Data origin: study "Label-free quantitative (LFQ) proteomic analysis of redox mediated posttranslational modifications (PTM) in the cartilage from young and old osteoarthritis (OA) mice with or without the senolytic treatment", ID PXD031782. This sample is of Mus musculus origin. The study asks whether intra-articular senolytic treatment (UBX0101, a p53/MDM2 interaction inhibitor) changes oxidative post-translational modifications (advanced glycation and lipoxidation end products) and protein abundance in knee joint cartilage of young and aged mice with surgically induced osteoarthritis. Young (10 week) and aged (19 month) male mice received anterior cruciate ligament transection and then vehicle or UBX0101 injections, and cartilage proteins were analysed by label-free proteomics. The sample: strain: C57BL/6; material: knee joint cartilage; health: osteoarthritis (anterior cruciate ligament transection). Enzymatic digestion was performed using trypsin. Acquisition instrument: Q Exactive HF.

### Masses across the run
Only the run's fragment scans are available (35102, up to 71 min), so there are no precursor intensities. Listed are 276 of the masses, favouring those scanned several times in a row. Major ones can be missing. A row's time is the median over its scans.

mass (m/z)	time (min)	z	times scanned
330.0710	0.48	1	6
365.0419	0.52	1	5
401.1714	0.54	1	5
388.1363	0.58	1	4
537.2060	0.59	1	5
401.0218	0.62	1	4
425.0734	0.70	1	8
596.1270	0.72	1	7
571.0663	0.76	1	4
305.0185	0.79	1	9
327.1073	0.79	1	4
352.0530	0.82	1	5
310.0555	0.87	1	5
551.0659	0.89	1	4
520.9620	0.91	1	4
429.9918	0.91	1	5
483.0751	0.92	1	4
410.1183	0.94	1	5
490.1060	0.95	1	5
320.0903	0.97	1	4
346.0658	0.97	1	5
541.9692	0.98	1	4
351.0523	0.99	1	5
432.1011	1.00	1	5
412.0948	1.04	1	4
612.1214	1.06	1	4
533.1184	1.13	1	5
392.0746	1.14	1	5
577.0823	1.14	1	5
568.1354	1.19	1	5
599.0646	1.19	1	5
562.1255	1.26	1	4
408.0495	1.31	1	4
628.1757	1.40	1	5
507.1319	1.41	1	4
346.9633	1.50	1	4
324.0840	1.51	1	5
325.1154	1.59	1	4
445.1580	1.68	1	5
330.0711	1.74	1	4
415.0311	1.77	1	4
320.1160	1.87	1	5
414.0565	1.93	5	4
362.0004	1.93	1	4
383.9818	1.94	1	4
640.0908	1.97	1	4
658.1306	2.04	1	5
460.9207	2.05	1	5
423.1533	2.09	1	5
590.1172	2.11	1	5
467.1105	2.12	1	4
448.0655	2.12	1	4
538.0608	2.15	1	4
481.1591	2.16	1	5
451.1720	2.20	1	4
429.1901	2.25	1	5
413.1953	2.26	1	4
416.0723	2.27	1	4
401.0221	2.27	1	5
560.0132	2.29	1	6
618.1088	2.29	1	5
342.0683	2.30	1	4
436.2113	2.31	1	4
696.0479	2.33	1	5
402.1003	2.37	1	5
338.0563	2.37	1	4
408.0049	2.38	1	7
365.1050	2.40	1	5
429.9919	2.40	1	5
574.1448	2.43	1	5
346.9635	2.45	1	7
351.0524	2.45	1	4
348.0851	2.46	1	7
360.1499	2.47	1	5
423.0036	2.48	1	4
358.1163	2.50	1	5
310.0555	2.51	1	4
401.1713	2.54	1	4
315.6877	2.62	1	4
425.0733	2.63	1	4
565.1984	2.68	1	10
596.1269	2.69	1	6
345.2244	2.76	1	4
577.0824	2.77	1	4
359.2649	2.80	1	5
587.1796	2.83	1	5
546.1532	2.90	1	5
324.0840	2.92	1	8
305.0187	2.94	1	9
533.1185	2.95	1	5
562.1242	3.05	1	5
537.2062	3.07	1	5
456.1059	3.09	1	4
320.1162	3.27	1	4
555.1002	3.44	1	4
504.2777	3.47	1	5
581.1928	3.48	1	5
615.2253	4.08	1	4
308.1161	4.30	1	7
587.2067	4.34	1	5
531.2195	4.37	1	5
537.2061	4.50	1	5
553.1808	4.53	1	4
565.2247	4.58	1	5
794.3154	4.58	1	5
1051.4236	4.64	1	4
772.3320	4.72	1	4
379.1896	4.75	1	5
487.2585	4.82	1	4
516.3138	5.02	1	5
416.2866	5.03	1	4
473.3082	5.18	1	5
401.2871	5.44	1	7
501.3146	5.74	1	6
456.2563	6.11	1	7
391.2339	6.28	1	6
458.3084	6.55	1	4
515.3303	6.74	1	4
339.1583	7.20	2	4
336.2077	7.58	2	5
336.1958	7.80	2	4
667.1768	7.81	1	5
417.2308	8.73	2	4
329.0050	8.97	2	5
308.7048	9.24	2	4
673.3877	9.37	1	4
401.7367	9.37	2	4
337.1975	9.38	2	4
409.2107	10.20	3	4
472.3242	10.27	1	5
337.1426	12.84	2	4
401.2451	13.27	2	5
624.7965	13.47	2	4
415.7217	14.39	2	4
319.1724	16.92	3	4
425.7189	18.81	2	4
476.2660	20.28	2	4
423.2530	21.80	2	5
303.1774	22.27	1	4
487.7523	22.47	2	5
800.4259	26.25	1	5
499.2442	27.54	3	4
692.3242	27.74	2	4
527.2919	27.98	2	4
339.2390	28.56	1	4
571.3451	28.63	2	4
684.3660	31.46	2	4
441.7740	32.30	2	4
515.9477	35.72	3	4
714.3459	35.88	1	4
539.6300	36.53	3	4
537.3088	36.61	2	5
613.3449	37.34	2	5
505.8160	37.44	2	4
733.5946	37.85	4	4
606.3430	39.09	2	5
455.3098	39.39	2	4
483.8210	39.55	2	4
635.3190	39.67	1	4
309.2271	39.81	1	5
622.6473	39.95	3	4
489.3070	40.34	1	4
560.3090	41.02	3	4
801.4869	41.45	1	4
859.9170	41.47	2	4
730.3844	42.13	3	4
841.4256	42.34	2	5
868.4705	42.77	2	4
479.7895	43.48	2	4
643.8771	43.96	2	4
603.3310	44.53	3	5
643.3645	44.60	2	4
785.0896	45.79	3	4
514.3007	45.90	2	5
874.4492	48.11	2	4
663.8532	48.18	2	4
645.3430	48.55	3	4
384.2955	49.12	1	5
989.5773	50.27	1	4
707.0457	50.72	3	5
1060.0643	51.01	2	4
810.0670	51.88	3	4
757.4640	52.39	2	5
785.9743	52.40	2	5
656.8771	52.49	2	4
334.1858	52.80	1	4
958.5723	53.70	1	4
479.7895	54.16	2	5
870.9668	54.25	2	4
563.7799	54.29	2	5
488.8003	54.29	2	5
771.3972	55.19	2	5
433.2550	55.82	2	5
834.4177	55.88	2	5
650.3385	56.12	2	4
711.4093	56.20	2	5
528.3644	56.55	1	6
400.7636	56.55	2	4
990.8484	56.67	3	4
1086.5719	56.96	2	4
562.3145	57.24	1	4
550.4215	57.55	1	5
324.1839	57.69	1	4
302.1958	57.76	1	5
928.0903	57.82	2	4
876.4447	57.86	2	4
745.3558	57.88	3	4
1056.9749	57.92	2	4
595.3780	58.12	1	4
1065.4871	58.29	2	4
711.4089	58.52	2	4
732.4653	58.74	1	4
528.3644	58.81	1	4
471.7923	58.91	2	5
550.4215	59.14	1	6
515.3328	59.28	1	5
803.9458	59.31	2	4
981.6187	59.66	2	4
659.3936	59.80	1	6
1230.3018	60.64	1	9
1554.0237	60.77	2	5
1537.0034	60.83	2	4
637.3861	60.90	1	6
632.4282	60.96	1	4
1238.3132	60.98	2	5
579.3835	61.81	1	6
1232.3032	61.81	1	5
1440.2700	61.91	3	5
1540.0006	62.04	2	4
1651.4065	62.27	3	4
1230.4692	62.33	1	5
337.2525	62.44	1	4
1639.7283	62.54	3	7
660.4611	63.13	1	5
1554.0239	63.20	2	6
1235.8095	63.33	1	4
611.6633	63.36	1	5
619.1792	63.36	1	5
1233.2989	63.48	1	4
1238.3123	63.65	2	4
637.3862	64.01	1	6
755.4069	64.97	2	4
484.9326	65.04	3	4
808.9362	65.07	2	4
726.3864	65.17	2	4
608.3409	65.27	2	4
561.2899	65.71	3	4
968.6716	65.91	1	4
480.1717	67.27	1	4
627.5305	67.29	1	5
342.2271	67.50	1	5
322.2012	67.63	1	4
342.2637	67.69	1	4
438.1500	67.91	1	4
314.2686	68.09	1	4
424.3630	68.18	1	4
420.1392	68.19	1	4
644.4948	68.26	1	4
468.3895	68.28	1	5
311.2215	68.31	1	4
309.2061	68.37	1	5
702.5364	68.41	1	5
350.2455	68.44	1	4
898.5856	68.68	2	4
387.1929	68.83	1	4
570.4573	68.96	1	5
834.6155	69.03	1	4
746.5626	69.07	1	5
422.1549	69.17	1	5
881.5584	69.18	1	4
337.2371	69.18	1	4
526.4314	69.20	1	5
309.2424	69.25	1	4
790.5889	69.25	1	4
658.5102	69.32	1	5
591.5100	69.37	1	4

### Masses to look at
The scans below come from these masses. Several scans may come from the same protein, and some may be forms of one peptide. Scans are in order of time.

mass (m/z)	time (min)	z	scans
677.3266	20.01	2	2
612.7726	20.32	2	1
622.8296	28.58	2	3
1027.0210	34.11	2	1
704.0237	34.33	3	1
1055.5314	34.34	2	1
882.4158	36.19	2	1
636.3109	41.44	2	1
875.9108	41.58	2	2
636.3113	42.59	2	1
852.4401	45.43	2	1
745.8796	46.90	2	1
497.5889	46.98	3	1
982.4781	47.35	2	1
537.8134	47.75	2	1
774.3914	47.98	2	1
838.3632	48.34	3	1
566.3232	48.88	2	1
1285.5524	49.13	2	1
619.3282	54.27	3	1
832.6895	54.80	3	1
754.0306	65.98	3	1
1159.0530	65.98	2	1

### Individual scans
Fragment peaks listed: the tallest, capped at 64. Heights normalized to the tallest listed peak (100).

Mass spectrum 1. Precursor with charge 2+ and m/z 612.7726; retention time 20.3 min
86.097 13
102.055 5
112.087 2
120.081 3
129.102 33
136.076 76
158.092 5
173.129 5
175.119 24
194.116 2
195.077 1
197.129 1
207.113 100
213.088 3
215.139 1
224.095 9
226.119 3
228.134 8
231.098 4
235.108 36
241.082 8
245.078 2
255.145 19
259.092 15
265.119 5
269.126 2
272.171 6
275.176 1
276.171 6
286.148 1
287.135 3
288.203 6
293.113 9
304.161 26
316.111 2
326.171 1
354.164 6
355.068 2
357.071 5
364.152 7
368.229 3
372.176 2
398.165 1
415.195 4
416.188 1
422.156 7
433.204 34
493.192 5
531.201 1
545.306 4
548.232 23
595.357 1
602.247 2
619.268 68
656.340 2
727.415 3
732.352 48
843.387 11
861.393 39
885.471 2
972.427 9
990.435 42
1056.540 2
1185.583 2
Ion assignments: immonium L/I = 86.097, immonium E = 102.055, immonium R-17 = 112.087, immonium Y = 136.076, y1-17 = 158.092, y1 = 175.119, a2 = 207.113, internal-EE-28 = 231.098, b2 = 235.108, internal-EE-18 = 241.082, internal-DE = 245.078, internal-EE = 259.092, internal-YE-28 = 265.119, y2-18 = 286.148, y2-17 = 287.135, internal-YE = 293.113, y2 = 304.161, internal-ADE = 316.111, internal-EEI-18 = 354.164, b3 = 364.152, internal-EEI = 372.176, y3-18 = 415.195, internal-YEE = 422.156, y3 = 433.204, b4 = 493.192, y4-17 = 531.201, y4 = 548.232, y5-17 = 602.247, y5 = 619.268, y6 = 732.352, y7-18 = 843.387, y7 = 861.393, y8-18 = 972.427, y8 = 990.435
Assignment: AYEEIADEER - 0.99
Source protein: Myomesin 2 (Myom2, Q14BI5)

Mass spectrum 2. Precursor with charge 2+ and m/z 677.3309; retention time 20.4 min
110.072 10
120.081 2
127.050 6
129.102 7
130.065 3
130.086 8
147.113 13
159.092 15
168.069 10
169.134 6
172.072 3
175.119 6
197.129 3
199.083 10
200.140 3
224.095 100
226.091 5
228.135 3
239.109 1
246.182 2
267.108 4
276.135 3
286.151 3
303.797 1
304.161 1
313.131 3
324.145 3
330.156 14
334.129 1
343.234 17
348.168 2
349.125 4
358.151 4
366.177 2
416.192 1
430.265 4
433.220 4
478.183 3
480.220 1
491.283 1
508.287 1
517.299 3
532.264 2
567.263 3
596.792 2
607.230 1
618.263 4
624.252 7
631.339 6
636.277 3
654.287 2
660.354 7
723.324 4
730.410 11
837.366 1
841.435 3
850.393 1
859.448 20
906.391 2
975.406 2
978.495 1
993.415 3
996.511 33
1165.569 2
Ion assignments: immonium H = 110.072, y1-18 = 129.102, y1-17 = 130.086, y1 = 147.113, immonium W = 159.092, internal-PV-28 = 169.134, b1 = 172.072, internal-PV = 197.129, y2 = 246.182, internal-HE = 267.108, internal-WH = 324.145, a2 = 330.156, y3 = 343.234, internal-HEV-18 = 348.168, b2 = 358.151, internal-HEV = 366.177, y4 = 430.265, b3-17 = 478.183, internal-HEVN = 480.220, y5 = 517.299, b4-17 = 607.230, b4 = 624.252, y6 = 631.339, b5 = 723.324, y7 = 730.410, b6 = 837.366, y8-18 = 841.435, y8 = 859.448, b7-18 = 906.391, y9-18 = 978.495, b8-18 = 993.415, y9 = 996.511, y10-17 = 1165.569
Assignment: [Carbamidomethyl]-NWHEVNSSPVK - 0.90
Source protein: Myomesin 2 (Myom2, Q14BI5)

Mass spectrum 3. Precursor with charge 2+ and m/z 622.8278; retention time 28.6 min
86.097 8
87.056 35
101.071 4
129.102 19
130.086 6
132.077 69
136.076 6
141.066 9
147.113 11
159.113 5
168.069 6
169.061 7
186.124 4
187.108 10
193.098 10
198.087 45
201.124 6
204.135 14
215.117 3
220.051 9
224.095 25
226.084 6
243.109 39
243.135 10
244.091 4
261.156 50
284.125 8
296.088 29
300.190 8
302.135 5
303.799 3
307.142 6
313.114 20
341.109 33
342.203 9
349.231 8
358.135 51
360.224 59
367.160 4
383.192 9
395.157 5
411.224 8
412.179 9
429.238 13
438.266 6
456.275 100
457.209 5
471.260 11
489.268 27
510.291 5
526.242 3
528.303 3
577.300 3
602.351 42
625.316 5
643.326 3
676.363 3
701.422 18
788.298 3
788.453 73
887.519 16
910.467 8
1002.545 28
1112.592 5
Ion assignments: immonium L/I = 86.097, a1 = 87.056, immonium Q = 101.071, y1-18 = 129.102, y1-17 = 130.086, y1 = 147.113, y2-18 = 186.124, y2-17 = 187.108, y2 = 204.135, a2 = 215.117, b2-17 = 226.084, b2 = 243.109, internal-LE = 243.135, internal-QD = 244.091, y3 = 261.156, internal-DVS-18 = 284.125, internal-SVL = 300.190, internal-DVS = 302.135, b3-17 = 341.109, internal-VLE = 342.203, b3 = 358.135, y4 = 360.224, internal-SVLE = 429.238, y5-18 = 471.260, y5 = 489.268, y6 = 602.351, y7 = 701.422, y8 = 788.453, y9 = 887.519, y10 = 1002.545, y11-18 = 1112.592
Assignment: [Carbamidomethyl]-GQDVSVLEVGGK - 0.70
Source protein: Myomesin 2 (Myom2, Q14BI5), if the peptide is right

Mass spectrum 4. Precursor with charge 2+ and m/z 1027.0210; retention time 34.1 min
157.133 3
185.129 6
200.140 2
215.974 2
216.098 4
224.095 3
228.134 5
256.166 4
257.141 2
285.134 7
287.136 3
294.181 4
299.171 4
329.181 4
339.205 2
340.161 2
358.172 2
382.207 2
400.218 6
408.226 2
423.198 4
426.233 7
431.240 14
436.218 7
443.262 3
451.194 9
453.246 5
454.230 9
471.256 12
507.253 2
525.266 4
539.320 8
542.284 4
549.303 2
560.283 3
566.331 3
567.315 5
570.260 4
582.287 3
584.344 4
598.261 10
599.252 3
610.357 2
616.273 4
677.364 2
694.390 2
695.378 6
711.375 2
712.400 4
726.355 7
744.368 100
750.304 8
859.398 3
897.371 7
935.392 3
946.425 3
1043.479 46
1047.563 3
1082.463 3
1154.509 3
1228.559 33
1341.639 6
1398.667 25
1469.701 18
Ion assignments: a2 = 157.133, b2 = 185.129, internal-NL-28 = 200.140, internal-TN = 216.098, internal-NL = 228.134, b3 = 256.166, internal-HF-28 = 257.141, internal-HF = 285.134, internal-ATN = 287.136, y2 = 294.181, internal-NLA = 299.171, internal-TNL = 329.181, b4-18 = 339.205, internal-AATN = 358.172, internal-ATNL = 400.218, y3 = 431.240, a5 = 443.262, internal-PSEH = 451.194, b5-18 = 453.246, b5-17 = 454.230, b5 = 471.256, y4 = 560.283, b6-18 = 566.331, b6-17 = 567.315, b6 = 584.344, internal-PSEHF = 598.261, b8-18 = 694.390, b8-17 = 695.378, b8 = 712.400, y6-18 = 726.355, y6 = 744.368, y7 = 859.398, y8 = 946.425, y9 = 1043.479, y10-17 = 1154.509, y11 = 1228.559, y12 = 1341.639, y13 = 1398.667, y14 = 1469.701
Assignment: IAATNLAGIGQPSDPSEHFK - 0.99
Source protein: Myomesin 2 (Myom2, Q14BI5)

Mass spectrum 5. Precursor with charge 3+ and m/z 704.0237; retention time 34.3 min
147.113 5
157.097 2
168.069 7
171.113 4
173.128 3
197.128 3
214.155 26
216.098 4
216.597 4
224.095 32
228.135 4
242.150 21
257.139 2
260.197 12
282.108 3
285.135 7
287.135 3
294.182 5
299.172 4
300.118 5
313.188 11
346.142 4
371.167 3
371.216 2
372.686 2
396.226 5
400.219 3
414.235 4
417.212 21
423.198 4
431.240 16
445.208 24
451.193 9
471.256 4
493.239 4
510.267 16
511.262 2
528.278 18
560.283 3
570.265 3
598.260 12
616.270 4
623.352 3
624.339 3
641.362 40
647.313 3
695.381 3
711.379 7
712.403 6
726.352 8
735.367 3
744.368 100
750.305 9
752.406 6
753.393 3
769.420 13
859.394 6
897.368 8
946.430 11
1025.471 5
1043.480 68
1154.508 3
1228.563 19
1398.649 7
Against scan 4, this peptide measures about 57.02 Da heavier. Shared peaks include that scan's y2, y3, y4, y6, y7, y8, y9 and y11. Moved by the same mass: that scan's b2 to 242.150, b3 to 313.188, b5 to 528.278, b6 to 641.362, b8 to 769.420.
Ion assignments: y1 = 147.113, b1 = 171.113, a2 = 214.155, internal-TN = 216.098, internal-NL = 228.135, b2 = 242.150, internal-HF-28 = 257.139, internal-PSD-18 = 282.108, internal-HF = 285.135, internal-ATN = 287.135, y2 = 294.182, internal-NLA = 299.172, internal-PSD = 300.118, b3 = 313.188, y6^2 = 372.686, b4-18 = 396.226, internal-ATNL = 400.219, b4 = 414.235, y3 = 431.240, internal-PSEH = 451.193, b5-18 = 510.267, b5 = 528.278, y4 = 560.283, internal-PSEHF = 598.260, b6-18 = 623.352, b6-17 = 624.339, b6 = 641.362, y5 = 647.313, b7 = 712.403, y6-18 = 726.352, y6 = 744.368, b8 = 769.420, y7 = 859.394, y8 = 946.430, y9-18 = 1025.471, y9 = 1043.480, y10-17 = 1154.508, y11 = 1228.563
Assignment: [Carbamidomethyl]-IAATNLAGIGQPSDPSEHFK - 0.90
Source protein: Myomesin 2 (Myom2, Q14BI5)

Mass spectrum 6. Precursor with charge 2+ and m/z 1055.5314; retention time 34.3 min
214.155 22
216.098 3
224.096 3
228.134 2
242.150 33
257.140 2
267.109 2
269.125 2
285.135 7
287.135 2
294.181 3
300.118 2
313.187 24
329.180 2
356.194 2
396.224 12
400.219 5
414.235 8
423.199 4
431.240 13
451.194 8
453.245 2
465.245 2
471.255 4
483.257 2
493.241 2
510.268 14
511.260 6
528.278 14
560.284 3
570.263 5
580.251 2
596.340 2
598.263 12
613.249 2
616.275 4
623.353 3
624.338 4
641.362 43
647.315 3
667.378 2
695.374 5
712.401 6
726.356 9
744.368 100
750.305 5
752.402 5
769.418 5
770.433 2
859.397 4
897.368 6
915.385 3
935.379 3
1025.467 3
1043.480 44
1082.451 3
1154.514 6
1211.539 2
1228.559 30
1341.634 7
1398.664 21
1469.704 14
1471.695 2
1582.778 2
Same neutral mass as scan 5, at another charge and at about the same time. Recurring here: scan 5's y2, y3, y4, y5, y6, y7, y9 and y11.
Ion assignments: a2 = 214.155, internal-TN = 216.098, internal-NL = 228.134, b2 = 242.150, internal-HF-28 = 257.140, internal-EH = 267.109, internal-ATN-18 = 269.125, internal-HF = 285.135, internal-ATN = 287.135, y2 = 294.181, internal-PSD = 300.118, b3 = 313.187, internal-TNL = 329.180, internal-NLAG = 356.194, b4-18 = 396.224, internal-ATNL = 400.219, b4 = 414.235, y3 = 431.240, internal-PSEH = 451.194, b5-18 = 510.268, b5 = 528.278, y4 = 560.284, internal-PSEHF = 598.263, internal-PSDPSE = 613.249, b6-18 = 623.353, b6-17 = 624.338, b6 = 641.362, y5 = 647.315, b7-17 = 695.374, b7 = 712.401, y6-18 = 726.356, y6 = 744.368, b8 = 769.418, y7 = 859.397, y9-18 = 1025.467, y9 = 1043.480, y10-17 = 1154.514, y11-17 = 1211.539, y11 = 1228.559, y12 = 1341.634, y13 = 1398.664, y14 = 1469.704, y15 = 1582.778
Assignment: [Carbamidomethyl]-IAATNLAGIGQPSDPSEHFK - 0.70
Source protein: Myomesin 2 (Myom2, Q14BI5), if the peptide is right

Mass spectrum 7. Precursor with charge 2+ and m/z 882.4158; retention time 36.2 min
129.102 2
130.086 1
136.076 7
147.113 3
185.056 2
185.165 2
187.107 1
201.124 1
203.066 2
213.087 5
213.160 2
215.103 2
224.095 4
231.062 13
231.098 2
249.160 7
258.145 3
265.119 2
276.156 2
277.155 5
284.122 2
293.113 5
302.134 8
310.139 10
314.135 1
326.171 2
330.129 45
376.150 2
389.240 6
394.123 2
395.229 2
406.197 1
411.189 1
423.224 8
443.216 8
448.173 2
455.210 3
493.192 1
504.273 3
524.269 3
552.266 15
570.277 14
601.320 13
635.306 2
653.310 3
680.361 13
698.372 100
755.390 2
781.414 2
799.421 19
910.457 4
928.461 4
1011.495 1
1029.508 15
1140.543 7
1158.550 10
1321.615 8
Ion assignments: y1-18 = 129.102, y1-17 = 130.086, immonium Y = 136.076, y1 = 147.113, internal-VL-28 = 185.165, internal-DV-28 = 187.107, a2 = 203.066, internal-PD = 213.087, internal-VL = 213.160, internal-DV = 215.103, b2 = 231.062, internal-ET = 231.098, internal-LY-28 = 249.160, y2-18 = 258.145, internal-YE-28 = 265.119, y2 = 276.156, internal-LY = 277.155, internal-YE = 293.113, a3 = 302.134, internal-PPD = 310.139, internal-PDL = 326.171, b3 = 330.129, y3 = 389.240, internal-LYE = 406.197, internal-TPPD = 411.189, internal-PPDL = 423.224, b4 = 443.216, internal-PDLE = 455.210, internal-PPDLE = 552.266, y5 = 601.320, y6-18 = 680.361, y6 = 698.372, y7-18 = 781.414, y7 = 799.421, y8-18 = 910.457, y8 = 928.461, y9-18 = 1011.495, y9 = 1029.508, y10-18 = 1140.543, y10 = 1158.550, y11 = 1321.615
Assignment: DDVLYETETPPDLEK - 0.99
Source protein: Myomesin 2 (Myom2, Q14BI5)

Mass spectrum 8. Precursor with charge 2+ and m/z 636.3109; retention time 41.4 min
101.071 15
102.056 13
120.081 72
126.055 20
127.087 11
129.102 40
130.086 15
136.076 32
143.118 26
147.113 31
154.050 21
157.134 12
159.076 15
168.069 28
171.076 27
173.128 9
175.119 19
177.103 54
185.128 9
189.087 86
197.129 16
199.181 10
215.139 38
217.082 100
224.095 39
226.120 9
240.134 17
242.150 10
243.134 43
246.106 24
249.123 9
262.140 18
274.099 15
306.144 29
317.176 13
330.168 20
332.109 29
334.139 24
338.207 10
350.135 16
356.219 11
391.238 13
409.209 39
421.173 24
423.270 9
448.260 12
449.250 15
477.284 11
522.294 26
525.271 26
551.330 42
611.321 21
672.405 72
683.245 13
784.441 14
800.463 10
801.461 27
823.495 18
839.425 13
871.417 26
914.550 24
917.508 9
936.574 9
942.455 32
Ion assignments: immonium E = 102.056, immonium F = 120.081, y1-18 = 129.102, y1-17 = 130.086, immonium Y = 136.076, y1 = 147.113, a2 = 189.087, b2 = 217.082, y2 = 262.140, b3 = 330.168, y3 = 409.209, internal-AYE[Carbamidomethyl] = 421.173, y4 = 522.294, y6 = 871.417, y7 = 942.455
Assignment: SELAYE[Carbamidomethyl]IFDK - 0.75
Source protein: Myomesin 2 (Myom2, Q14BI5), if the peptide is right

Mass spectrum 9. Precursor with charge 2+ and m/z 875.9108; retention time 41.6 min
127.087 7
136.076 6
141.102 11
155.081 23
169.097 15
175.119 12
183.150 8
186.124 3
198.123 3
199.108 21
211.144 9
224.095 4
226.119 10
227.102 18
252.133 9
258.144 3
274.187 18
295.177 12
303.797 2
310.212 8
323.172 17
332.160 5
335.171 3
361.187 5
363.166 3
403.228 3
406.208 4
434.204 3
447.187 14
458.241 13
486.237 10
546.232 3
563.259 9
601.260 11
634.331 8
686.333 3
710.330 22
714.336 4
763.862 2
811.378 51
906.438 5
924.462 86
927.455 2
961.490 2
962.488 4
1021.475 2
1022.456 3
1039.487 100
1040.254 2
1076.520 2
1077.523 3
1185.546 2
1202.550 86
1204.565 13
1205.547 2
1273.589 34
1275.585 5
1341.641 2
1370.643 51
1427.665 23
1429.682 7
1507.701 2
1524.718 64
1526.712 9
Ion assignments: internal-PG-28 = 127.087, immonium Y = 136.076, internal-PA-28 = 141.102, internal-PG = 155.081, internal-PA = 169.097, y1 = 175.119, a2 = 199.108, internal-GPA = 226.119, b2 = 227.102, internal-PGP = 252.133, y2 = 274.187, internal-PGPA = 323.172, internal-PAY = 332.160, b4-18 = 363.166, y3 = 403.228, internal-PAYD = 447.187, internal-PGPAY = 486.237, y4-17 = 546.232, y4 = 563.259, internal-PGPAYD = 601.260, y5 = 710.330, y12^2 = 714.336, y6 = 811.378, y7 = 924.462, y8-18 = 1021.475, y8-17 = 1022.456, y8 = 1039.487, y9 = 1202.550, y10 = 1273.589, y11 = 1370.643, y12 = 1427.665, y13-17 = 1507.701, y13 = 1524.718
Assignment: PEPGPAYDLTFC[Carbamidomethyl]EVR - 0.99
Source protein: Myomesin 2 (Myom2, Q14BI5)

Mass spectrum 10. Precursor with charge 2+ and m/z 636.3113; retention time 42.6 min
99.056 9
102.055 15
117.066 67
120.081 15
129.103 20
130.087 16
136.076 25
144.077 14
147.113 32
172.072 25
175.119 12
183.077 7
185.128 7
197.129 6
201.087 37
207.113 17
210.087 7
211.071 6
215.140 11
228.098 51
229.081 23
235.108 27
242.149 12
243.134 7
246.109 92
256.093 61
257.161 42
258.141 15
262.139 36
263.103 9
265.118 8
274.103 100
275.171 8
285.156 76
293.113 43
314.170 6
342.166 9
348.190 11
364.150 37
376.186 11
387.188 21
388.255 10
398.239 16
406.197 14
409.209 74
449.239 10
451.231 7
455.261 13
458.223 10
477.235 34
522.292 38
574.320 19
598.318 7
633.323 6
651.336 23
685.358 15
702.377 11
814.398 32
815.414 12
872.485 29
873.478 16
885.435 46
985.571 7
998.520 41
Ion assignments: immonium E = 102.055, a1 = 117.066, immonium F = 120.081, y1-18 = 129.103, y1-17 = 130.087, immonium Y = 136.076, y1 = 147.113, internal-LA = 185.128, internal-AY-28 = 207.113, internal-EL-28 = 215.140, internal-AY = 235.108, internal-EL = 243.134, a2 = 246.109, b2-18 = 256.093, y2 = 262.139, internal-FD = 263.103, internal-YE-28 = 265.118, b2 = 274.103, internal-YE = 293.113, internal-ELA = 314.170, internal-LAY = 348.190, internal-AYE = 364.150, internal-IFD = 376.186, b3 = 387.188, internal-YEI = 406.197, y3 = 409.209, b4 = 458.223, internal-ELAY = 477.235, y4 = 522.292, y5-18 = 633.323, y5 = 651.336, y6 = 814.398, y7 = 885.435, y8 = 998.520
Assignment: [Carbamidomethyl]-SELAYEIFDK - 0.70
Source protein: Myomesin 2 (Myom2, Q14BI5), if the peptide is right

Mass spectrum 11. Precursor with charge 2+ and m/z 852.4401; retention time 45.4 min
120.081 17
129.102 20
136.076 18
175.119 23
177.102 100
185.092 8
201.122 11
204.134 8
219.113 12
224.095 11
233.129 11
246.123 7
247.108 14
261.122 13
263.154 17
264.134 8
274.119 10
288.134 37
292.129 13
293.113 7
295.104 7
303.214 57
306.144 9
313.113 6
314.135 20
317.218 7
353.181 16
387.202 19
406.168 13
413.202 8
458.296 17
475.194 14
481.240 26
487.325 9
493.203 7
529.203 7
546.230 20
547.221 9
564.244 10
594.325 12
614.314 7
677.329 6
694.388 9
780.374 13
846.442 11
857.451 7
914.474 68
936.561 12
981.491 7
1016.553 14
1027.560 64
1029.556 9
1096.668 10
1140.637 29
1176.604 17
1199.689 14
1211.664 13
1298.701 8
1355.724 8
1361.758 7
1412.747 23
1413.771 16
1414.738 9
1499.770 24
Ion assignments: immonium F = 120.081, immonium Y = 136.076, y1 = 175.119, a1 = 177.102, a2 = 264.134, b2-18 = 274.119, b2 = 292.129, y2 = 303.214, b4 = 406.168, b5-18 = 475.194, b5 = 493.203, b6-18 = 546.230, b6 = 564.244, b7 = 677.329, y5 = 694.388, y6 = 857.451, y7 = 914.474, y8 = 1027.560, y9 = 1140.637, y10 = 1211.664, y11 = 1298.701, y12 = 1355.724, y13 = 1412.747, y14 = 1499.770
Assignment: [Carbamidomethyl]-FSGGSAIIGYYLDKR - 0.85
Source protein: Myomesin 2 (Myom2, Q14BI5)

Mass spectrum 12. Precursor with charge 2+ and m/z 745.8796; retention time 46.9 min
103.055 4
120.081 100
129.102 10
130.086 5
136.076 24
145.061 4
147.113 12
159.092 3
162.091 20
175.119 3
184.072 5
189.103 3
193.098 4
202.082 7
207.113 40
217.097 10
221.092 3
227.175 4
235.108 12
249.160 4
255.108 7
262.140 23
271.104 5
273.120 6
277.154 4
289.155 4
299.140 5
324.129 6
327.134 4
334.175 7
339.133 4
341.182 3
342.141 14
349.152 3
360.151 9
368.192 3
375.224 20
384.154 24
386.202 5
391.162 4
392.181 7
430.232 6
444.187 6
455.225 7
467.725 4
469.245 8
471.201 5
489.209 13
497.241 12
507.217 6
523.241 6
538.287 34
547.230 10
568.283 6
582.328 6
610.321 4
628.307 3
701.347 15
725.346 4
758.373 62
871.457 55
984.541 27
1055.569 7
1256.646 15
Ion assignments: immonium F = 120.081, y1-18 = 129.102, y1-17 = 130.086, immonium Y = 136.076, internal-SG = 145.061, y1 = 147.113, internal-SGG-18 = 184.072, internal-GY-28 = 193.098, internal-SGG = 202.082, a2 = 207.113, b2-18 = 217.097, internal-GY = 221.092, internal-II = 227.175, b2 = 235.108, internal-YL-28 = 249.160, y2 = 262.140, internal-GGSA = 273.120, internal-YL = 277.154, internal-YY-28 = 299.140, internal-YY = 327.134, internal-IGY = 334.175, b4 = 349.152, y3 = 375.224, internal-GYY = 384.154, internal-YLD = 392.181, b6-18 = 489.209, internal-IGYY = 497.241, b6 = 507.217, y4 = 538.287, y5 = 701.347, y6 = 758.373, y7 = 871.457, y8 = 984.541, y9 = 1055.569, y12 = 1256.646
Assignment: FSGGSAIIGYYLDK - 0.99
Source protein: Myomesin 2 (Myom2, Q14BI5)

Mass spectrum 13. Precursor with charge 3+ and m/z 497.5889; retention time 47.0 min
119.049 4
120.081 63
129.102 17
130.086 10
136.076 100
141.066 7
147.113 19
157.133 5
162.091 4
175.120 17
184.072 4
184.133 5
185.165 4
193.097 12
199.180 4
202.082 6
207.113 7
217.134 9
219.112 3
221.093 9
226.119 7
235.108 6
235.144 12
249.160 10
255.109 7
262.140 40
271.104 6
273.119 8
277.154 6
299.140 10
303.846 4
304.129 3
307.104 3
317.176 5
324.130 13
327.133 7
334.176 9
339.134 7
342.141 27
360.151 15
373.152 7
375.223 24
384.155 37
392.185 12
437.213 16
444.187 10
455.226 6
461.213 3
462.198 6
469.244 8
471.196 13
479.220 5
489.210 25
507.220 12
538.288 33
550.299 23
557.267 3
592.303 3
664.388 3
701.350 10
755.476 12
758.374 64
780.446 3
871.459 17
Same neutral mass as scan 12, in a different charge state and at about the same time. The peaks in common include scan 12's b6, y1, y2, y3, y4, y5, y6 and y7.
Ion assignments: immonium F = 120.081, y1-18 = 129.102, y1-17 = 130.086, immonium Y = 136.076, y1 = 147.113, internal-SGG-18 = 184.072, internal-GY-28 = 193.097, internal-SGG = 202.082, a2 = 207.113, internal-GY = 221.093, b2 = 235.108, internal-YL-28 = 249.160, y2 = 262.140, internal-GGSA = 273.119, internal-YL = 277.154, internal-YY-28 = 299.140, internal-YY = 327.133, internal-IGY = 334.176, y3 = 375.223, internal-GYY = 384.155, internal-YLD = 392.185, b6-18 = 489.210, b6 = 507.220, y4 = 538.288, y5 = 701.350, y6 = 758.374, y7 = 871.459
Assignment: FSGGSAIIGYYLDK - 0.99
Source protein: Myomesin 2 (Myom2, Q14BI5)

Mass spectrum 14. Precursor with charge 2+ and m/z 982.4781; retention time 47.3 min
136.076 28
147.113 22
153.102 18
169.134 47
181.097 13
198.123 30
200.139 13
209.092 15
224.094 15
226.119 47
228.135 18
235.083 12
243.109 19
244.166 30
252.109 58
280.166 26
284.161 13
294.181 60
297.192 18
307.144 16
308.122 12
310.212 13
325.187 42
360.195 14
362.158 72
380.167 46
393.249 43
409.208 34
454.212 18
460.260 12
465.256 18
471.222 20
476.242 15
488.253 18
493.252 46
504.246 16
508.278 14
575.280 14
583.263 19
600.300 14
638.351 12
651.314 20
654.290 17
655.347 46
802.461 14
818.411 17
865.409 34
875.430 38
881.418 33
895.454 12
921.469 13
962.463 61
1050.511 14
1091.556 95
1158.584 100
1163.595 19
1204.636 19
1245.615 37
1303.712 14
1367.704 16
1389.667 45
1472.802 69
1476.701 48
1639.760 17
Ion assignments: immonium Y = 136.076, y1 = 147.113, a2 = 198.123, b2 = 226.119, internal-SPV = 284.161, y2 = 294.181, a3 = 297.192, internal-YSG = 308.122, b3 = 325.187, y3 = 409.208, b4 = 488.253, internal-PVYSG = 504.246, y4 = 508.278, b5 = 575.280, internal-PVSGYF = 651.314, y5 = 655.347, y6 = 818.411, y7 = 875.430, y8 = 962.463, y10 = 1158.584, y11 = 1245.615, y13 = 1389.667, y14 = 1476.701, y15 = 1639.760
Assignment: [Carbamidomethyl]-APVYSGSSPVSGYFVDFK - 0.65
Source protein: Myomesin 2 (Myom2, Q14BI5), if the peptide is right

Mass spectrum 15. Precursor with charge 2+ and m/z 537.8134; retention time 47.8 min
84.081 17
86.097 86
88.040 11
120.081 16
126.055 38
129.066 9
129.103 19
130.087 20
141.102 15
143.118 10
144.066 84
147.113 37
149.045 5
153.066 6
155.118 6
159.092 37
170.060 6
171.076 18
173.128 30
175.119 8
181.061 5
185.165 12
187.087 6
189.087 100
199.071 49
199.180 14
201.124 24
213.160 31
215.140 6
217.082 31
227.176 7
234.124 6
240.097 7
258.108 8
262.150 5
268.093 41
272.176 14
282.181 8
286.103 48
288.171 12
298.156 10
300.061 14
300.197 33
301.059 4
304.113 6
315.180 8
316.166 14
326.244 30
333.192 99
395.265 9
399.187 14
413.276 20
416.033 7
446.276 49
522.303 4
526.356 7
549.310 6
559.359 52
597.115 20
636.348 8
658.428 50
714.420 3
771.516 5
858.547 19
Ion assignments: immonium K-17 = 84.081, immonium L/I = 86.097, a1 = 88.040, y1-18 = 129.103, y1-17 = 130.087, y1 = 147.113, immonium W = 159.092, internal-SL-28 = 173.128, internal-LV-28 = 185.165, a2 = 189.087, b2-18 = 199.071, internal-IL-28 = 199.180, internal-SL = 201.124, internal-LV = 213.160, b2 = 217.082, internal-IL = 227.176, b3-18 = 286.103, b3 = 304.113, y2-18 = 315.180, y2-17 = 316.166, internal-LVI = 326.244, y2 = 333.192, b4-18 = 399.187, internal-SLVI = 413.276, y3 = 446.276, y4 = 559.359, y5 = 658.428, y6 = 771.516, y7 = 858.547
Assignment: DTSLVILWK - 0.99
Source protein: Myomesin 2 (Myom2, Q14BI5)

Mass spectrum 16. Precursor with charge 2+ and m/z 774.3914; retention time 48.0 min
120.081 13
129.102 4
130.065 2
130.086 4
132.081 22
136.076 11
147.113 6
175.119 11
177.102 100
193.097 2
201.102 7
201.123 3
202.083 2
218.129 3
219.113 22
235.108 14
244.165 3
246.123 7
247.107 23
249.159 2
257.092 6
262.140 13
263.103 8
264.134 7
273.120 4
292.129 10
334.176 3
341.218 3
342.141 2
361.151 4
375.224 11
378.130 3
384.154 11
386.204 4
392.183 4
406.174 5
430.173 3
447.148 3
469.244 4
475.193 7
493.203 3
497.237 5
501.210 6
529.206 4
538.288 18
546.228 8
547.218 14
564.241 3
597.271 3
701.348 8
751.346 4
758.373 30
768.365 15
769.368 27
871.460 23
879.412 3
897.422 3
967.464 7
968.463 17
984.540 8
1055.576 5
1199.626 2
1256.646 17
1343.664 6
Compared with scan 13, the neutral mass is about 57.02 Da heavier. Shared peaks include scan 13's y1, y2, y3, y4, y5, y6 and y7. Shifted by that mass: that scan's b2 to 292.129, b6 to 564.241.
Ion assignments: immonium F = 120.081, y1-18 = 129.102, y1-17 = 130.086, immonium Y = 136.076, y1 = 147.113, a1 = 177.102, internal-SGG = 202.083, y2 = 262.140, a2 = 264.134, internal-GGSA = 273.120, b2 = 292.129, internal-IGY = 334.176, y3 = 375.224, internal-GYY = 384.154, internal-YLD = 392.183, b4 = 406.174, b5-18 = 475.193, b5 = 493.203, internal-IGYY = 497.237, y4 = 538.288, b6-18 = 546.228, b6 = 564.241, y5 = 701.348, y6 = 758.373, y7 = 871.460, y8 = 984.540, y9 = 1055.576, y11 = 1199.626, y12 = 1256.646
Assignment: [Carbamidomethyl]-FSGGSAIIGYYLDK - 0.70
Source protein: Myomesin 2 (Myom2, Q14BI5), if the peptide is right

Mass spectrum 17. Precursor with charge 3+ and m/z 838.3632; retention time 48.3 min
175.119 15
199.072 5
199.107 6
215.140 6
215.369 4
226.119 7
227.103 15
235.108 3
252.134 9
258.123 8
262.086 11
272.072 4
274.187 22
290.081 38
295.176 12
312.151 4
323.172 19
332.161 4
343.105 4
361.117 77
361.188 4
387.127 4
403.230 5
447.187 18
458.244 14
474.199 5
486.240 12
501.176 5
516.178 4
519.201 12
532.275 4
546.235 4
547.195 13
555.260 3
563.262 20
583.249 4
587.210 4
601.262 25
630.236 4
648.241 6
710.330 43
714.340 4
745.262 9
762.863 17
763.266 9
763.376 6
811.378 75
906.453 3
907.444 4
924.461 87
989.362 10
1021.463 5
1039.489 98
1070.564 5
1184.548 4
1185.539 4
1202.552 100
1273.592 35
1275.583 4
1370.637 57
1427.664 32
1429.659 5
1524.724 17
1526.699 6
Relative to scan 9, this peptide measures about 762.26 Da heavier. Recurring here: that scan's y7, y8, y9, y10, y11, y12, y12^2 and y13. Shifted by that mass: scan 9's b2 to 989.362 (b8 here).
Ion assignments: y1 = 175.119, internal-PE-28 = 199.107, internal-LT = 215.140, internal-GPA = 226.119, internal-PE = 227.103, internal-AY = 235.108, internal-PGP = 252.134, internal-AW = 258.123, a2 = 262.086, b2-18 = 272.072, y2 = 274.187, b2 = 290.081, internal-PGPA = 323.172, internal-PAY = 332.161, b3-18 = 343.105, b3 = 361.117, y3 = 403.230, internal-PAYD = 447.187, internal-AWTD = 474.199, a4 = 519.201, y4-17 = 546.235, b4 = 547.195, y4 = 563.262, internal-PGPAYD = 601.262, b5-18 = 630.236, b5 = 648.241, y5 = 710.330, y12^2 = 714.340, b6-18 = 745.262, y13^2 = 762.863, b6 = 763.266, y6 = 811.378, y7-18 = 906.453, y7 = 924.461, b8 = 989.362, y8 = 1039.489, y9-18 = 1184.548, y9 = 1202.552, y10 = 1273.592, y11 = 1370.637, y12 = 1427.664, y13 = 1524.724
Assignment: C[Carbamidomethyl]EAWTDPEPGPAYDLTFC[Carbamidomethyl]EVR - 0.99
Source protein: Myomesin 2 (Myom2, Q14BI5)

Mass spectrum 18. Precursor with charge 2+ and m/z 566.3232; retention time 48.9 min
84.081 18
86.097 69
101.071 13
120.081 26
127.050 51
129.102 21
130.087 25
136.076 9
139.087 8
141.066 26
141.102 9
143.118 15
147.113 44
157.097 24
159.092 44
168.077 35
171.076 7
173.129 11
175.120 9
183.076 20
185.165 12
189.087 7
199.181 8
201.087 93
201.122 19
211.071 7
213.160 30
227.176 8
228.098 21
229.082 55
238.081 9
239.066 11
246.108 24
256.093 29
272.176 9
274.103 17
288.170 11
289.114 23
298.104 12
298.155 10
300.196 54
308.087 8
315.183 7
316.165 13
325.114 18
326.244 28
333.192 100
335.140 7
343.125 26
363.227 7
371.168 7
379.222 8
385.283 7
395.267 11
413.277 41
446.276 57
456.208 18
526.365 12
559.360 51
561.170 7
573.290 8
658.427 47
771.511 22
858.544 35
Compared with scan 15, this peptide measures about 57.02 Da heavier. The peaks in common include that scan's y1, y2, y3, y4, y5, y6 and y7. Shifted by that mass: scan 15's b2 to 274.103.
Ion assignments: immonium K-17 = 84.081, immonium L/I = 86.097, y1-18 = 129.102, y1-17 = 130.087, y1 = 147.113, immonium W = 159.092, internal-TS-18 = 171.076, internal-SL-28 = 173.129, internal-LV-28 = 185.165, internal-TS = 189.087, internal-IL-28 = 199.181, internal-SL = 201.122, internal-LV = 213.160, internal-IL = 227.176, a2 = 246.108, b2-18 = 256.093, b2 = 274.103, y2-18 = 315.183, y2-17 = 316.165, internal-LVI = 326.244, y2 = 333.192, b3-18 = 343.125, internal-SLVI = 413.277, y3 = 446.276, b4-18 = 456.208, y4 = 559.360, b5 = 573.290, y5 = 658.427, y6 = 771.511, y7 = 858.544
Assignment: [Carbamidomethyl]-DTSLVILWK - 0.65; D[Carbamidomethyl]TSLVILWK - 0.05
Same sequence; the site is what is uncertain.
Source protein: Myomesin 2 (Myom2, Q14BI5), if the peptide is right

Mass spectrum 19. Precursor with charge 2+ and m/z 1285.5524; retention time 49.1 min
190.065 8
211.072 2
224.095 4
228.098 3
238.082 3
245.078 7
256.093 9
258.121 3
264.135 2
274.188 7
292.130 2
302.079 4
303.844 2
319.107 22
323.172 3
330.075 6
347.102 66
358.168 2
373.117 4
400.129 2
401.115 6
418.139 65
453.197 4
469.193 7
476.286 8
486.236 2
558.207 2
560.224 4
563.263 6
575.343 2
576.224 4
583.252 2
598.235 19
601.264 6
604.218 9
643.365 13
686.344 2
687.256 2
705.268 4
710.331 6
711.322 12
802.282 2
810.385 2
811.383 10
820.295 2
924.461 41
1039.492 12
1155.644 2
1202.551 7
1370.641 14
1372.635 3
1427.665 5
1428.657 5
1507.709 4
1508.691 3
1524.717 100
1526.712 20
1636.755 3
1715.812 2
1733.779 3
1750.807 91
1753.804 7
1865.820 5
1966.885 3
Against scan 17, this peptide measures about 57.02 Da heavier. Recurring here: that scan's y5, y6, y7, y8, y9, y11, y12 and y13. Shifted by that mass: that scan's b2 to 347.102, b3 to 418.139, b4 to 604.218, b5 to 705.268, b6 to 820.295.
Ion assignments: a1 = 190.065, internal-AW = 258.121, y2 = 274.188, a2 = 319.107, internal-PGPA = 323.172, b2 = 347.102, b3-18 = 400.129, b3 = 418.139, internal-PGPAY = 486.236, y4 = 563.263, a4 = 576.224, internal-PGPAYD = 601.264, b4 = 604.218, b5-18 = 687.256, b5 = 705.268, y5 = 710.331, b6-18 = 802.282, y6 = 811.383, b6 = 820.295, y7 = 924.461, y8 = 1039.492, y9 = 1202.551, y11 = 1370.641, y12 = 1427.665, y12 iso1 = 1428.657, y13 = 1524.717, y15-17 = 1733.779, y15 = 1750.807, y16 = 1865.820, y17 = 1966.885
Assignment: [Carbamidomethyl]-C[Carbamidomethyl]EAWTDPEPGPAYDLTFC[Carbamidomethyl]EVR - 0.70
Source protein: Myomesin 2 (Myom2, Q14BI5), if the peptide is right

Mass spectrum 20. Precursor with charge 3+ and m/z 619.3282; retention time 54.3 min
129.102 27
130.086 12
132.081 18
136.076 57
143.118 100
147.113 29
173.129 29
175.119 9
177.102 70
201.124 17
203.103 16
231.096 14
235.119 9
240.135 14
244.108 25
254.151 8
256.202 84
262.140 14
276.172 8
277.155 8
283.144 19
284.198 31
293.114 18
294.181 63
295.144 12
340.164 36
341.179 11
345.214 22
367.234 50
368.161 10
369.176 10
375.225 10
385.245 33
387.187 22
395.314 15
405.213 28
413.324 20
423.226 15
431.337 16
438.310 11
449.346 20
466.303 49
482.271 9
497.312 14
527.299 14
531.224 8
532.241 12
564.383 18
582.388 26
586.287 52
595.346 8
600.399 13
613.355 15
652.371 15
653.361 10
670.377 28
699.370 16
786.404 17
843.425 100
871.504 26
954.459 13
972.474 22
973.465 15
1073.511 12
Ion assignments: y1-18 = 129.102, y1-17 = 130.086, immonium Y = 136.076, a1 = 143.118, y1 = 147.113, internal-TV-28 = 173.129, internal-TV = 201.124, internal-TE-28 = 203.103, internal-TE = 231.096, a2 = 256.202, y2-18 = 276.172, y2-17 = 277.155, b2 = 284.198, internal-YE = 293.114, y2 = 294.181, b3-18 = 367.234, b3 = 385.245, internal-TVEG = 387.187, y3-18 = 405.213, y3 = 423.226, b4-18 = 466.303, y4 = 586.287, b5-18 = 595.346, b5 = 613.355, b6-18 = 652.371, b6 = 670.377, y5 = 699.370, y6 = 786.404, y7 = 843.425, y8-18 = 954.459, y8 = 972.474, y9 = 1073.511
Assignment: [Carbamidomethyl]-ILTVEGLTEGSLYEFK - 0.75
Source protein: Myomesin 2 (Myom2, Q14BI5), if the peptide is right

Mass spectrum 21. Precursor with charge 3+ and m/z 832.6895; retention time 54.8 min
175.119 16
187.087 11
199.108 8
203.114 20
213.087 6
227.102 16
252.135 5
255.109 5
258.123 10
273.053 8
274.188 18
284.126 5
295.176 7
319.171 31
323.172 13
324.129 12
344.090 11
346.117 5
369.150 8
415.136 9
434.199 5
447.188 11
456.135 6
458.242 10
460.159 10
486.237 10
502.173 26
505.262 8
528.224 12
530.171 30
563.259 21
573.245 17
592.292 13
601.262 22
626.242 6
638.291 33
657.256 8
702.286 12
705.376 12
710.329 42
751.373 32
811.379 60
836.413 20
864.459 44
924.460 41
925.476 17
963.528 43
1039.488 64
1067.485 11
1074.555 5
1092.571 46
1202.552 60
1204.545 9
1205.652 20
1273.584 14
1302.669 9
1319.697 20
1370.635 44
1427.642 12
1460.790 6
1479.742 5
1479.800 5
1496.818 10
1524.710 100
Relative to scan 17, this peptide measures about 17.02 Da lighter. Recurring here: scan 17's y5, y6, y7, y8, y9, y10, y11 and y13. Moved by the same mass: that scan's b2 to 273.053, b3 to 344.090, b4 to 530.171.
Ion assignments: y1 = 175.119, internal-PE-28 = 199.108, internal-DP = 213.087, internal-PE = 227.102, internal-PGP = 252.135, internal-AW = 258.123, b2 = 273.053, y2 = 274.188, internal-EPG = 284.126, internal-PGPA = 323.172, b3 = 344.090, internal-PAYD = 447.188, internal-PGPAY = 486.237, a4 = 502.173, b4 = 530.171, y4 = 563.259, internal-PGPAYD = 601.262, y5 = 710.329, y6 = 811.379, y7 = 924.460, y8 = 1039.488, y9 = 1202.552, y10 = 1273.584, y11 = 1370.635, y13 = 1524.710
Assignment: C[Pyro-carbamidomethyl]EAWTDPEPGPAYDLTFC[Carbamidomethyl]EVR - 0.75
Source protein: Myomesin 2 (Myom2, Q14BI5), if the peptide is right

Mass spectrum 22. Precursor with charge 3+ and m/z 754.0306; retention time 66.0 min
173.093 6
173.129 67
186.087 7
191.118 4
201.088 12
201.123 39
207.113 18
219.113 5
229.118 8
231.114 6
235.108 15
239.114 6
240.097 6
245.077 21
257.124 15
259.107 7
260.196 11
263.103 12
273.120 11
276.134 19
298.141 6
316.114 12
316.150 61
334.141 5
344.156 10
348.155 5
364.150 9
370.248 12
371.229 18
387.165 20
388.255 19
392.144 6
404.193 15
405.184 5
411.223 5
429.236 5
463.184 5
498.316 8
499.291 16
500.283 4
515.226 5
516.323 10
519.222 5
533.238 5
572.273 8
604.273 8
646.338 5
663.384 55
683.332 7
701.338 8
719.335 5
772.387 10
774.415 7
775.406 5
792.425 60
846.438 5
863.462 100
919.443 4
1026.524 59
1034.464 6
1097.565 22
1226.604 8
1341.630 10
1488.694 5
Ion assignments: internal-EA-28 = 173.093, a2 = 173.129, internal-GQ = 186.087, internal-AF-28 = 191.118, internal-EA = 201.088, b2 = 201.123, internal-AY-28 = 207.113, internal-AF = 219.113, internal-LD = 229.118, internal-AY = 235.108, internal-DE = 245.077, internal-QQ = 257.124, y2 = 260.196, internal-FD = 263.103, internal-SGQ = 273.120, internal-FQ = 276.134, b3-18 = 298.141, internal-DEA = 316.114, b3 = 316.150, internal-AFD = 334.141, internal-SGQA = 344.156, internal-AEF = 348.155, internal-EAY = 364.150, y3-17 = 371.229, y3 = 388.255, internal-FDE = 392.144, internal-FQQ = 404.193, b4-18 = 411.223, b4 = 429.236, internal-AFDE = 463.184, y4-17 = 499.291, internal-EFQQ = 533.238, y5 = 663.384, b7-18 = 683.332, b7 = 701.338, b8 = 772.387, y6-18 = 774.415, y6-17 = 775.406, y6 = 792.425, y7-17 = 846.438, y7 = 863.462, b9 = 919.443, y8 = 1026.524, b10 = 1034.464, y9 = 1097.565, y10 = 1226.604, y11 = 1341.630, y12 = 1488.694
Assignment: SLDLSGQAFDEAYAEFQQLK - 0.99
Source protein: Myomesin 2 (Myom2, Q14BI5)

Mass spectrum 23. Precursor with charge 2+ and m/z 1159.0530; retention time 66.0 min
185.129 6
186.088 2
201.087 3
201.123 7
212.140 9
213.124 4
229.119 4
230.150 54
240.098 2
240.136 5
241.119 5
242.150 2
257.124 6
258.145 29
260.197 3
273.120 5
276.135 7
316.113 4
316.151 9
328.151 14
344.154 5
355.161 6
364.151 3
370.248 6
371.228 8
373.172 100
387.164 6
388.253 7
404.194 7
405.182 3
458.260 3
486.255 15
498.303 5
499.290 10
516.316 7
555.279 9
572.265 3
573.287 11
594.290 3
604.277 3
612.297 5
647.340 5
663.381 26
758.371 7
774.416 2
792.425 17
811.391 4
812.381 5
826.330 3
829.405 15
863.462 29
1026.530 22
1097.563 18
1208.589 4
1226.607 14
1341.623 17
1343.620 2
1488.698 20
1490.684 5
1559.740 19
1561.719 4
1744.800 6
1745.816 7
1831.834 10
Compared with scan 22, the neutral mass is about 57.02 Da heavier. Shared peaks include that scan's y5, y6, y7, y8, y9, y10, y11 and y12. Shifted by that mass: scan 22's b2 to 258.145, b3 to 373.172, b4 to 486.255, b7 to 758.371, b8 to 829.405.
Ion assignments: internal-GQ = 186.088, internal-EA = 201.087, internal-LS = 201.123, internal-LD = 229.119, a2 = 230.150, b2-18 = 240.136, internal-QL = 242.150, internal-QQ = 257.124, b2 = 258.145, y2 = 260.197, internal-SGQ = 273.120, internal-FQ = 276.135, internal-DEA = 316.113, internal-DLS = 316.151, internal-SGQA = 344.154, b3-18 = 355.161, internal-EAY = 364.151, y3-18 = 370.248, y3-17 = 371.228, b3 = 373.172, y3 = 388.253, internal-FQQ = 404.194, a4 = 458.260, b4 = 486.255, y4-18 = 498.303, y4-17 = 499.290, y4 = 516.316, b5-18 = 555.279, b5 = 573.287, b6-18 = 612.297, y5 = 663.381, b7 = 758.371, y6-18 = 774.416, y6 = 792.425, b8-18 = 811.391, b8-17 = 812.381, b8 = 829.405, y7 = 863.462, y8 = 1026.530, y9 = 1097.563, y10-18 = 1208.589, y10 = 1226.607, y11 = 1341.623, y12 = 1488.698, y13 = 1559.740, y15 = 1744.800, y15 iso1 = 1745.816, y16 = 1831.834
Assignment: [Carbamidomethyl]-SLDLSGQAFDEAYAEFQQLK - 0.70
Source protein: Myomesin 2 (Myom2, Q14BI5), if the peptide is right

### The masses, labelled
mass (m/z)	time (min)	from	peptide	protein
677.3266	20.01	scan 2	[Carbamidomethyl]-NWHEVNSSPVK	Myom2
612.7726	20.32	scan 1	AYEEIADEER	Myom2
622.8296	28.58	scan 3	[Carbamidomethyl]-GQDVSVLEVGGK (uncertain)	Myom2, if the peptide is right
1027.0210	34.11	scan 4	IAATNLAGIGQPSDPSEHFK	Myom2
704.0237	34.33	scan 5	[Carbamidomethyl]-IAATNLAGIGQPSDPSEHFK	Myom2
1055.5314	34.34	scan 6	[Carbamidomethyl]-IAATNLAGIGQPSDPSEHFK (uncertain)	Myom2, if the peptide is right
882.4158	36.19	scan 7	DDVLYETETPPDLEK	Myom2
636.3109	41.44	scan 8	SELAYE[Carbamidomethyl]IFDK (uncertain)	Myom2, if the peptide is right
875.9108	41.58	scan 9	PEPGPAYDLTFC[Carbamidomethyl]EVR	Myom2
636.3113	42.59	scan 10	[Carbamidomethyl]-SELAYEIFDK (uncertain)	Myom2, if the peptide is right
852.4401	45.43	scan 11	[Carbamidomethyl]-FSGGSAIIGYYLDKR	Myom2
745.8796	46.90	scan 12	FSGGSAIIGYYLDK	Myom2
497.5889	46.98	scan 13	FSGGSAIIGYYLDK	Myom2
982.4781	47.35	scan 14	[Carbamidomethyl]-APVYSGSSPVSGYFVDFK (uncertain)	Myom2, if the peptide is right
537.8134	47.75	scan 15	DTSLVILWK	Myom2
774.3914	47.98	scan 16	[Carbamidomethyl]-FSGGSAIIGYYLDK (uncertain)	Myom2, if the peptide is right
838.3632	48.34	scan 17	C[Carbamidomethyl]EAWTDPEPGPAYDLTFC[Carbamidomethyl]EVR	Myom2
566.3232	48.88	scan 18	[Carbamidomethyl]-DTSLVILWK (uncertain)	Myom2, if the peptide is right
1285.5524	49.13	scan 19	[Carbamidomethyl]-C[Carbamidomethyl]EAWTDPEPGPAYDLTFC[Carbamidomethyl]EVR (uncertain)	Myom2, if the peptide is right
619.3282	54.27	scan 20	[Carbamidomethyl]-ILTVEGLTEGSLYEFK (uncertain)	Myom2, if the peptide is right
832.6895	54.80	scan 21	C[Pyro-carbamidomethyl]EAWTDPEPGPAYDLTFC[Carbamidomethyl]EVR (uncertain)	Myom2, if the peptide is right
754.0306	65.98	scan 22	SLDLSGQAFDEAYAEFQQLK	Myom2
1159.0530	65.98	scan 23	[Carbamidomethyl]-SLDLSGQAFDEAYAEFQQLK (uncertain)	Myom2, if the peptide is right

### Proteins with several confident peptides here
- Scans 1, 2, 4, 5, 7, 9, 11, 12, 13, 15, 17 and 22: 10 peptides of Myomesin 2 (Myom2, Q14BI5). These scans cover residues 736-750, 756-766, 785-834, 946-955, 1166-1180 and 1315-1334 of its 1463 residues. Scans 3, 6, 8, 10, 14, 16, 18, 19, 20, 21 and 23 may belong here too.